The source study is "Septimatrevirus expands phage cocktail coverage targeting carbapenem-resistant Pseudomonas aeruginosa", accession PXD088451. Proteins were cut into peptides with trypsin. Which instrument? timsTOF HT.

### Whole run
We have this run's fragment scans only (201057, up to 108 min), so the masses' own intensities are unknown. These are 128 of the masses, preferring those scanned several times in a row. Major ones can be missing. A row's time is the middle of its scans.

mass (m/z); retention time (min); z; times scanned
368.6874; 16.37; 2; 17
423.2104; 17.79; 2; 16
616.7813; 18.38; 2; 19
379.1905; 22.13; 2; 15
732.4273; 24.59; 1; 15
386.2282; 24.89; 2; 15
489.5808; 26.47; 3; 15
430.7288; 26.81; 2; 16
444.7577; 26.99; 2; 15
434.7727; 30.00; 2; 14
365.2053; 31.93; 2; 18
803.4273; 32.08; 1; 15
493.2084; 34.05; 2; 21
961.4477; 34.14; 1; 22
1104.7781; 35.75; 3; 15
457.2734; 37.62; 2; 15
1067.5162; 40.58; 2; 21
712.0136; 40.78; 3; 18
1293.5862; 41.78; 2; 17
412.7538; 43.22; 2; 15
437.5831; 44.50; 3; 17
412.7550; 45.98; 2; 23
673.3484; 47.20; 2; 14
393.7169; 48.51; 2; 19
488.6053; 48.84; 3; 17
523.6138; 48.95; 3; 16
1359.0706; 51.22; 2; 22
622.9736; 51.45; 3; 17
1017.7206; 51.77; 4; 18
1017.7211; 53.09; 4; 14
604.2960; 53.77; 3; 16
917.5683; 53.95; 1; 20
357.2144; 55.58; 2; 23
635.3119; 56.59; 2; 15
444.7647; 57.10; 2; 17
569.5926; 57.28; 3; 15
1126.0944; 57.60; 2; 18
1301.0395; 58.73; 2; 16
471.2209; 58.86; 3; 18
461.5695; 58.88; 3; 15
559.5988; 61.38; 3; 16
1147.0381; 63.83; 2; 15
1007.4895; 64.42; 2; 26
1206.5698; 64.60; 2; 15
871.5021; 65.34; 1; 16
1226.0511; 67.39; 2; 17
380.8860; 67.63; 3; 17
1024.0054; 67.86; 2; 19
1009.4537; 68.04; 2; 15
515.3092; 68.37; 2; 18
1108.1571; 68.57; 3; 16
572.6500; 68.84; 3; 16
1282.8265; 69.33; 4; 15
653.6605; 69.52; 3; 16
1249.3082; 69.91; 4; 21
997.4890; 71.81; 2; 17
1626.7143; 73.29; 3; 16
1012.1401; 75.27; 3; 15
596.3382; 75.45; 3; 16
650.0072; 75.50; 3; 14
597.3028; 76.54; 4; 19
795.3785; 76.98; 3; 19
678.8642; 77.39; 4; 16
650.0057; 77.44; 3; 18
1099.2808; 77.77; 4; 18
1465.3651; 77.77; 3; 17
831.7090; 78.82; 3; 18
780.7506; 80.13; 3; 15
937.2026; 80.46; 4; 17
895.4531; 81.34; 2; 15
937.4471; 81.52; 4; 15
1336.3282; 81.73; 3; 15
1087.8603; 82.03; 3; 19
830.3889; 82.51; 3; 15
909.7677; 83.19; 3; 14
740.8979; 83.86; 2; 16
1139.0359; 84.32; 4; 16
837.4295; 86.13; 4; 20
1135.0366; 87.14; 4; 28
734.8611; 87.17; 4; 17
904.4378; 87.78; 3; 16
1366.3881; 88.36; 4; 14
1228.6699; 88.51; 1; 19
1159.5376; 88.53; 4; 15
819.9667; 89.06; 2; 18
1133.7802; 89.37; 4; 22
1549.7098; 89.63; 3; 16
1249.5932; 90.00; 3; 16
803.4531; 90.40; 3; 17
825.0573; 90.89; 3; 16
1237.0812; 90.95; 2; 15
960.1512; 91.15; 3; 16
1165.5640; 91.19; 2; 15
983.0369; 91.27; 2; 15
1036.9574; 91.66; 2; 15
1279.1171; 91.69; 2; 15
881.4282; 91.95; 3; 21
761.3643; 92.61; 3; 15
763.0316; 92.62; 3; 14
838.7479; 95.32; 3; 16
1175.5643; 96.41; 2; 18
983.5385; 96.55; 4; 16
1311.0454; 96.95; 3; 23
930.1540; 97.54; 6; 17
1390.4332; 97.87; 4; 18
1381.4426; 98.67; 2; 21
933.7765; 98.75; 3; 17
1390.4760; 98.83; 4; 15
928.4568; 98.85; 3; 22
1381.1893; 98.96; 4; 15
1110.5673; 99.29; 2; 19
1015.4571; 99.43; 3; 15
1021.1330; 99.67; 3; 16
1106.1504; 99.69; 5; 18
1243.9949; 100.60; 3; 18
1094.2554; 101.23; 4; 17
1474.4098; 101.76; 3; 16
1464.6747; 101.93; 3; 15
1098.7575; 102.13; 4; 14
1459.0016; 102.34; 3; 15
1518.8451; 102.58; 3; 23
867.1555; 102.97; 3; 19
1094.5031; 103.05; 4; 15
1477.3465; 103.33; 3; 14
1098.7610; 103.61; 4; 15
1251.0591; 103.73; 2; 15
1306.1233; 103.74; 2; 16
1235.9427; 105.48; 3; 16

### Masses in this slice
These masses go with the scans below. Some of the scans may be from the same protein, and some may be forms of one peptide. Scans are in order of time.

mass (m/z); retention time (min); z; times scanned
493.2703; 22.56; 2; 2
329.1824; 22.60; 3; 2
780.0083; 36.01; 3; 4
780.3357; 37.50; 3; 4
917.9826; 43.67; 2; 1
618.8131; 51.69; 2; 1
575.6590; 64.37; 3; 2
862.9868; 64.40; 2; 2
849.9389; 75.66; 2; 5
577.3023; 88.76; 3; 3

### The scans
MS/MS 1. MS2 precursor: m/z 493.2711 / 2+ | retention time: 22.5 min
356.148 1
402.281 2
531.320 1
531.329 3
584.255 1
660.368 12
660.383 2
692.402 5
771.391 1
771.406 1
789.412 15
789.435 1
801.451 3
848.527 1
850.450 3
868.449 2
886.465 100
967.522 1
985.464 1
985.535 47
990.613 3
Assignments: y3 (402.281); y4 (531.329); y5 (660.368); y6 (789.412); y7 (886.465); b5 (584.255); y6-H2O (771.406); y7-H2O (868.449); parent (985.535); internal PEE (356.148)
Proposed sequence: VPEEEVKR [99%]

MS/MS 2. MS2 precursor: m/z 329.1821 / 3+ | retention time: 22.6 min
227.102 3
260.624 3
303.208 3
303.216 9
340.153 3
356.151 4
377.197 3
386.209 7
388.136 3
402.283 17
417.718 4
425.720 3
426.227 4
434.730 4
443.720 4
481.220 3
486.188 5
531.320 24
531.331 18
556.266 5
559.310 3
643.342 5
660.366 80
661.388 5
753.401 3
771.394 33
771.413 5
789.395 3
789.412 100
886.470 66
The same neutral mass as scan 1, in a different charge state and at about the same time. Shared peaks include that scan's y3, y4, y5, y6 and y7.
Assignments: y2 (303.216); y3 (402.283); y4 (531.320); y5 (660.366); y6 (789.412); y7 (886.470); y5-NH3 (643.342); y6-H2O (771.394); y6-H2O++ (386.209); y7-H2O++ (434.730); internal PE (227.102); internal EEE (388.136)
Proposed sequence: VPEEEVKR [99%]

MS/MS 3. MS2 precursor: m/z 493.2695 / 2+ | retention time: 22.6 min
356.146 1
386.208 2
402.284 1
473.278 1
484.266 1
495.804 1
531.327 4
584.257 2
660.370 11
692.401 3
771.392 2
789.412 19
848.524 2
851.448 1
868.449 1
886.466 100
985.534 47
Same neutral mass as scan 2, in a different charge state and at about the same time. Recurring here: that scan's y3, y4, y5, y6 and y7.
Assignments: y3 (402.284); y4 (531.327); y5 (660.370); y6 (789.412); y7 (886.466); b5 (584.257); y6-H2O++ (386.208); y7-H2O (868.449); parent-H2O++ (484.266); parent (985.534); internal PEE (356.146)
Proposed sequence: VPEEEVKR [99%]

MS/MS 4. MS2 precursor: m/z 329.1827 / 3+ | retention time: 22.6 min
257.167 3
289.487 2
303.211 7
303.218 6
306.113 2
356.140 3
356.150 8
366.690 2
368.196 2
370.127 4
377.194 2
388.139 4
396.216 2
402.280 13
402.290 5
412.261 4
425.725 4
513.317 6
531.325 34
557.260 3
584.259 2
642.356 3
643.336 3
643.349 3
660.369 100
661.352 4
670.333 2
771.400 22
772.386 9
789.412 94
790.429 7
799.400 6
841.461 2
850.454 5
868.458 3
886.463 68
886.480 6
The same neutral mass as scan 1, at another charge and at about the same time. Shared peaks include scan 1's b5, y3, y4, y5, y6 and y7.
Assignments: y2 (303.211); y3 (402.280); y4 (531.325); y5 (660.369); y6 (789.412); y7 (886.463); b5 (584.259); y4-H2O (513.317); y5-H2O (642.356); y5-NH3 (643.336); y6-H2O (771.400); y6-NH3 (772.386); y7-H2O (868.458)
Proposed sequence: VPEEEVKR [99%]

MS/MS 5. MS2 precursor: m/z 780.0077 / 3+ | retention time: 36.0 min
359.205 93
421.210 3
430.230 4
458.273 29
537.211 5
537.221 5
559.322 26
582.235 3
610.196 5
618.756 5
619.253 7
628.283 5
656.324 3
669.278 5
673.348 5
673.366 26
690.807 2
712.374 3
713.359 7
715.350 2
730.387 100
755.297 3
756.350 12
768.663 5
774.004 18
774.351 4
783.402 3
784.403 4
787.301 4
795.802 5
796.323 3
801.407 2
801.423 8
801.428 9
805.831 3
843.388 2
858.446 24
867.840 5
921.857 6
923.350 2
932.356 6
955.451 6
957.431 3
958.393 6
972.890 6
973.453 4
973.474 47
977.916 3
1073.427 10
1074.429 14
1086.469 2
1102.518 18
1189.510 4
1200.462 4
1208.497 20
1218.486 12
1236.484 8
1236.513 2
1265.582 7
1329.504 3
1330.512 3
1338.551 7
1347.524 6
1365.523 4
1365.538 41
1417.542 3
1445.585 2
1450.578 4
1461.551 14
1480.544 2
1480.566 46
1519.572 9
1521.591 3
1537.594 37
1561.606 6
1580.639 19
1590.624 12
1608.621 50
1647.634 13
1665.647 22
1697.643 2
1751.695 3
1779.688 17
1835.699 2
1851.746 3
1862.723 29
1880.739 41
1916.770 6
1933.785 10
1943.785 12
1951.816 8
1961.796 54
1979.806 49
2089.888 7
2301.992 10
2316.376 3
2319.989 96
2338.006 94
Assignments: y3 (359.205); y4 (458.273); y5 (559.322); y6 (673.366); y7 (730.387); y8 (801.423); y9 (858.446); y10 (973.474); y11 (1102.518); y12 (1265.582); y13++ (690.807); y20 (2089.888); b6 (628.283); b7 (756.350); b10 (1073.427); b10++ (537.221); b11++ (618.756); b12 (1365.538); b13 (1480.566); b14 (1537.594); b15 (1608.621); b16 (1665.647); b17 (1779.688); b18 (1880.739); b19 (1979.806); y7-H2O (712.374); y7-NH3 (713.359); y8-NH3 (784.403); y9-NH3++ (421.210); b11-H2O (1218.486); b12-H2O (1347.524); b14-H2O (1519.572); b15-H2O (1590.624); b16-H2O (1647.634); b18-H2O (1862.723); b18-NH3++ (932.356); b19-H2O (1961.796); a15 (1580.639); a17 (1751.695); a19 (1951.816); parent-H2O+++ (774.004); parent (2338.006); b11++ iso1 (619.253)
Proposed sequence: FTGNHAQSDDYEDGAGNTVPSR [99%]

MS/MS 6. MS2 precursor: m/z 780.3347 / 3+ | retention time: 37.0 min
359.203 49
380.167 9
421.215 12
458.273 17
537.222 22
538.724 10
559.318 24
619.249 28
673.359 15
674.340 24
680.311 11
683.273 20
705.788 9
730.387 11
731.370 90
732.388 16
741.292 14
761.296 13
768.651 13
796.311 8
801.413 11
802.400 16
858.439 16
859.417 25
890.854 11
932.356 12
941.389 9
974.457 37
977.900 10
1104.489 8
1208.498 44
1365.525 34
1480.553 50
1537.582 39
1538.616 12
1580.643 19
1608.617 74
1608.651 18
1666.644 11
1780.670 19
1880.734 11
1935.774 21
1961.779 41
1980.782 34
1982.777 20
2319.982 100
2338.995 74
Relative to scan 5, this peptide measures about 0.98 Da heavier. Shared peaks include scan 5's b10++, b12, b13, b14, b15, y3, y4 and y5. Shifted by that mass: that scan's b17 to 1780.670, b19 to 1980.782, y6 to 674.340, y7 to 731.370, y8 to 802.400.
Assignments: y3 (359.203); y4 (458.273); y5 (559.318); y6 (674.340); y7 (731.370); y8 (802.400); y9 (859.417); y10 (974.457); b10++ (537.222); b12 (1365.525); b12++ (683.273); b13 (1480.553); b14 (1537.582); b15 (1608.617); b17 (1780.670); b17++ (890.854); b19 (1980.782); y9-H2O++ (421.215); b9-NH3 (941.389); b15-NH3++ (796.311); b18-H2O++ (932.356); internal GNHA (380.167)
Proposed sequence: FTGNHAQSDDYEDGAGN(deam)TVPSR [85%] or something unlisted [15%]

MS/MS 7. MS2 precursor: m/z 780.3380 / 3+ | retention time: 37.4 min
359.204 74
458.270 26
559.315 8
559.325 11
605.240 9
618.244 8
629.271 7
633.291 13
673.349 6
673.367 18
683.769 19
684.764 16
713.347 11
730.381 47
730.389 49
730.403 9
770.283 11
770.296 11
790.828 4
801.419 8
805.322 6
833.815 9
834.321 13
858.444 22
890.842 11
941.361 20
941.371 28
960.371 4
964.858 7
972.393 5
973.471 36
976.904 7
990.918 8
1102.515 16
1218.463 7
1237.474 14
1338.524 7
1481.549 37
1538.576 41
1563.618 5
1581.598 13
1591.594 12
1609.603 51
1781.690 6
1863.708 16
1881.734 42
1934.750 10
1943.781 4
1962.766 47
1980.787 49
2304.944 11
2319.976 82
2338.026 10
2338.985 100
Same precursor as scan 6 and at about the same time. A modification may sit on another residue here, which would move the fragments between the two sites. Shared peaks include that scan's b17++, b19, y3, y4 and y5.
Assignments: y3 (359.204); y4 (458.270); y5 (559.315); y6 (673.367); y7 (730.381); y8 (801.419); y9 (858.444); y10 (973.471); y11 (1102.515); y12++ (633.291); b6 (629.271); b11 (1237.474); b12++ (683.769); b13 (1481.549); b14 (1538.576); b15 (1609.603); b16++ (833.815); b17++ (890.842); b18 (1881.734); b18++ (941.361); b19 (1980.787); y7-NH3 (713.347); b9-H2O (941.371); b15-H2O (1591.594); b18-H2O (1863.708); b19-H2O (1962.766); parent (2338.985); b16++ iso1 (834.321)
Proposed sequence: FTGN(deam)HAQSDDYEDGAGNTVPSR [85%] or something unlisted [15%]

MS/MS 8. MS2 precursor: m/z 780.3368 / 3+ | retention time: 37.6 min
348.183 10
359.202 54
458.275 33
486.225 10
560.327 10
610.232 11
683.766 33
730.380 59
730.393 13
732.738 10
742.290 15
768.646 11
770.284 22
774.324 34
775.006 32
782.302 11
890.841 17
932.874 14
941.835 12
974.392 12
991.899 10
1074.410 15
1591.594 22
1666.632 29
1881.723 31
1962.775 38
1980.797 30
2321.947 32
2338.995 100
The same precursor as scan 7 and at about the same time. Recurring here: scan 7's b12++, b17++, b18, b19, y3, y4 and y7.
Assignments: y3 (359.202); y4 (458.275); y7 (730.380); b10 (1074.410); b12++ (683.766); b16 (1666.632); b17++ (890.841); b18 (1881.723); b19 (1980.797); b11-H2O++ (610.232); b15-H2O (1591.594); b19-H2O (1962.775); parent-H2O+++ (774.324); parent (2338.995)
Proposed sequence: FTGN(deam)HAQSDDYEDGAGNTVPSR [65%] or FTGNHAQ(deam)SDDYEDGAGNTVPSR [15%] or something unlisted [20%]

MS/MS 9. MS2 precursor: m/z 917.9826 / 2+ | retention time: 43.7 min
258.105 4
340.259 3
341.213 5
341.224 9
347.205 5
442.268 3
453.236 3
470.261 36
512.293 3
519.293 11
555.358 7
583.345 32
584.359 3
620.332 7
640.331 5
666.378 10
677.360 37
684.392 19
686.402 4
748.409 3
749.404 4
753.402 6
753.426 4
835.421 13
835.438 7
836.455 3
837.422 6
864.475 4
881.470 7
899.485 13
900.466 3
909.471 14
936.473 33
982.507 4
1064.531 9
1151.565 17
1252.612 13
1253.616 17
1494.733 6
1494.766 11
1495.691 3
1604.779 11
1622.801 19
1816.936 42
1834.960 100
Assignments: y3 (347.205); y5 (519.293); y6 (620.332); y7 (677.360); y9 (835.421); y10 (936.473); y11 (1064.531); y12 (1151.565); y13 (1252.612); y15 (1494.733); y16 (1622.801); b3 (341.213); b4 (470.261); b5 (583.345); b6 (684.392); b8 (899.485); y16-H2O (1604.779); b4-NH3 (453.236); b6-H2O (666.378); b8-H2O (881.470); b9-H2O (982.507); a4 (442.268); parent-NH3++ (909.471); parent (1834.960); y13 iso1 (1253.616)
Proposed sequence: VIQEITSQTSAGTTATAR [99%]

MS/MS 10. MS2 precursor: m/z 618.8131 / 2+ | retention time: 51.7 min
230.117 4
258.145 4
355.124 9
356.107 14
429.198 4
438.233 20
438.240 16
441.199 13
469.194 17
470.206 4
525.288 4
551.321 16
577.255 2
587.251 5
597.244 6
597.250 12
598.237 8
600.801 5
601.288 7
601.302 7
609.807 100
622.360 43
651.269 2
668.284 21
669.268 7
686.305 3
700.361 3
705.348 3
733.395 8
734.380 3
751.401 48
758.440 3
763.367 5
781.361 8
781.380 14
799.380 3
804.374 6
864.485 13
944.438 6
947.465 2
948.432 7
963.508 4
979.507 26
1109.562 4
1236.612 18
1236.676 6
Assignments: y3 (438.233); y4 (551.321); y5 (622.360); y6 (751.401); y7 (864.485); y8 (979.507); b6 (686.305); b7 (799.380); y2-NH3 (258.145); y6-H2O (733.395); y6-NH3 (734.380); b3-H2O (355.124); b3-NH3 (356.107); b4-NH3 (469.194); b5-H2O (597.250); b5-NH3 (598.237); b6-H2O (668.284); b6-NH3 (669.268); b7-H2O (781.380); b8-H2O (944.438); a2 (230.117); parent-H2O++ (609.807); parent (1236.612); internal DLEA (429.198)
Proposed sequence: QEDLEALYQK [99%]

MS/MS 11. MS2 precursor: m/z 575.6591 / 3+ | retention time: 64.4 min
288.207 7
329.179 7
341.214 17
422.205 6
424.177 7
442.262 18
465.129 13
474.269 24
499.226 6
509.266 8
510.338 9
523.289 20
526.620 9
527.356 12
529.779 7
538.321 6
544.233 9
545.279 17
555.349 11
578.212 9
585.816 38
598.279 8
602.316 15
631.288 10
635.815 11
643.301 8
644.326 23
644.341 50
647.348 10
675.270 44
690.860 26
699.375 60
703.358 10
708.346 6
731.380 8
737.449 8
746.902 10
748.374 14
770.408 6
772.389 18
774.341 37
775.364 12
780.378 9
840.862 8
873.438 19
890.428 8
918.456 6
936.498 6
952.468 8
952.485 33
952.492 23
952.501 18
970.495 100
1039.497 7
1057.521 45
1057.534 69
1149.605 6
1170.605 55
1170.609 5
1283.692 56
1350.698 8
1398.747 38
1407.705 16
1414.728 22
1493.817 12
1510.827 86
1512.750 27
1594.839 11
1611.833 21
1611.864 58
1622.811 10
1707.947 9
Assignments: y5 (644.341); y6 (772.389); y7 (873.438); y8 (970.495); y9 (1057.521); y10 (1170.609); y10++ (585.816); y11 (1283.692); y12++ (699.375); y13 (1510.827); y14 (1611.864); b4 (442.262); b5 (555.349); y8-H2O (952.485); y9-H2O (1039.497); y12-NH3++ (690.860); y13-NH3 (1493.817); y13-H2O++ (746.902); y14-NH3 (1594.839); b5-NH3 (538.321); b7-H2O (737.449); a5 (527.356); internal TLN (329.179)
Proposed sequence: LTLNLISPTQPEKDR [99%]
Likely co-fragmented peptide: NDKGEMVPFNAFATGK, 3+, precursor 575.95. Ions: y5 (523.289); b5 (544.233); b6 (675.270); b7 (774.341)

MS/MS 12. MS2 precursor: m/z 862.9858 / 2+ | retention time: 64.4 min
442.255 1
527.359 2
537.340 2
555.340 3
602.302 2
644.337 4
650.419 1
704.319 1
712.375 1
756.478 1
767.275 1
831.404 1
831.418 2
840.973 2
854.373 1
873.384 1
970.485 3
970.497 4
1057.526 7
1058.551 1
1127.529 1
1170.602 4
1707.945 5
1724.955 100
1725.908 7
Same neutral mass as scan 11, at another charge and at about the same time. The peaks in common include scan 11's b5, y5, y8, y9 and y10.
Assignments: y5 (644.337); y8 (970.497); y9 (1057.526); y10 (1170.602); b5 (555.340); b5-H2O (537.340); b6-H2O (650.419); parent (1724.955)
Proposed sequence: LTLNLISPTQPEKDR [90%]

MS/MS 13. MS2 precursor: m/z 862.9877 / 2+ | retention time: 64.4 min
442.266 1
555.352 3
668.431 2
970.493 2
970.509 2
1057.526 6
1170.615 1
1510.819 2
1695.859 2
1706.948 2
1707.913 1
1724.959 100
The same precursor as scan 12 and at about the same time. The peaks in common include that scan's b5, y8, y9 and y10.
Assignments: y8 (970.493); y9 (1057.526); y10 (1170.615); y13 (1510.819); b4 (442.266); b5 (555.352); b6 (668.431); parent (1724.959)
Proposed sequence: LTLNLISPTQPEKDR [90%]

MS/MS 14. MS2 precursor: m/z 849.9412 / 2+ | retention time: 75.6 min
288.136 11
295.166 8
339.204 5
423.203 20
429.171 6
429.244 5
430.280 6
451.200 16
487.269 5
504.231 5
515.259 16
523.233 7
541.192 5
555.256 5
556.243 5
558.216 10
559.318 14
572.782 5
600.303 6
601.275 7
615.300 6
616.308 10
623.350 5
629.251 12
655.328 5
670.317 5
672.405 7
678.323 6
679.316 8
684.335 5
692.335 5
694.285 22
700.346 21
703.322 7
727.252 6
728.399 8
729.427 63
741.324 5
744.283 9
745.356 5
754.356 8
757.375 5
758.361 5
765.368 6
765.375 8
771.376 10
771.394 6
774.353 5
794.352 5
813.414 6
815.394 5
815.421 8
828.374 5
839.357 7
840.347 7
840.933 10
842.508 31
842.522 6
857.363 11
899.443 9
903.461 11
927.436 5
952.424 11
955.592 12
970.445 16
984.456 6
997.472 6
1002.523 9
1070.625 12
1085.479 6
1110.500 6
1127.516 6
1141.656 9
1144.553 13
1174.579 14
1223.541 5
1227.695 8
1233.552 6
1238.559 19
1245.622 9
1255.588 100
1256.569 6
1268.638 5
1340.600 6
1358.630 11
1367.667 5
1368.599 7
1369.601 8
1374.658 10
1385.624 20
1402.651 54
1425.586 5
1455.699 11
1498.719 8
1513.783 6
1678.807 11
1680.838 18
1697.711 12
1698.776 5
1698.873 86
Assignments: y4 (430.280); y5 (559.318); y6 (672.405); y7 (729.427); y8 (842.508); y9 (955.592); y10 (1070.625); y11 (1141.656); y14 (1513.783); b4 (429.171); b5 (558.216); b6 (629.251); b7 (744.283); b8 (857.363); b9 (970.445); b5-NH3 (541.192); b7-NH3 (727.252); b8-H2O (839.357); parent-H2O++ (840.933); parent (1698.873)
Proposed sequence: ANENEADLIGLELAAR [99%]

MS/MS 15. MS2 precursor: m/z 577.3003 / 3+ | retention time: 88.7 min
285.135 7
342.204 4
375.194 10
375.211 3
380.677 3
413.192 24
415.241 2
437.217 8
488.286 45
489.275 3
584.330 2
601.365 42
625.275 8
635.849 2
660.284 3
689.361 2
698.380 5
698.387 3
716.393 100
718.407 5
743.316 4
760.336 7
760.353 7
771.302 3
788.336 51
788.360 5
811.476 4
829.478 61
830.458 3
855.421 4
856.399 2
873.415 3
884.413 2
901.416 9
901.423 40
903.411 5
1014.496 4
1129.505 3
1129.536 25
Assignments: y3 (375.194); y4 (488.286); y5 (601.365); y6 (716.393); y7 (829.478); y7++ (415.241); b2 (285.135); b3 (413.192); b5 (625.275); b6 (788.336); b7 (901.423); b8 (1014.496); b9 (1129.536); y5-NH3 (584.330); y6-H2O (698.380); y7-H2O (811.476); b6-NH3 (771.302); a6 (760.336); internal ILD (342.204)
Proposed sequence: FHQPDYILDLLEAR [99%]

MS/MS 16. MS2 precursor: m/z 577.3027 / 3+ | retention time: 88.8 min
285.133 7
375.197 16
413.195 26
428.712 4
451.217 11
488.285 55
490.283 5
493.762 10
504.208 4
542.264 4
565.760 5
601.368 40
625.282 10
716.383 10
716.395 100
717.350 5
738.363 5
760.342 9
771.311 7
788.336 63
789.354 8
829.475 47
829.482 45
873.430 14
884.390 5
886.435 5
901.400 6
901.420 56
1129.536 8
Same precursor as scan 15 and at about the same time. The peaks in common include that scan's b6, b7, b9, y3, y4, y5, y6 and y7.
Assignments: y3 (375.197); y4 (488.285); y5 (601.368); y6 (716.395); y7 (829.475); b2 (285.133); b3 (413.195); b5 (625.282); b6 (788.336); b7 (901.420); b7++ (451.217); b9 (1129.536); b6-NH3 (771.311); b7-NH3 (884.390); a6 (760.342); a7 (873.430); internal QPDY (504.208); internal PDYILD (717.350)
Proposed sequence: FHQPDYILDLLEAR [99%]

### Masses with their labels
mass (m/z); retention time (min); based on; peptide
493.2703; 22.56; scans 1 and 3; VPEEEVKR
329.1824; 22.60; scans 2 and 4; VPEEEVKR
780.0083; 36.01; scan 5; FTGNHAQSDDYEDGAGNTVPSR
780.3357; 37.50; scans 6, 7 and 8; FTGN(deam)HAQSDDYEDGAGNTVPSR
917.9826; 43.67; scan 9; VIQEITSQTSAGTTATAR
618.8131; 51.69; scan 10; QEDLEALYQK
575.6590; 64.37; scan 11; LTLNLISPTQPEKDR
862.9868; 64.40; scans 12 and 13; LTLNLISPTQPEKDR
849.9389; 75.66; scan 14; ANENEADLIGLELAAR
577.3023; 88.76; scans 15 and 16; FHQPDYILDLLEAR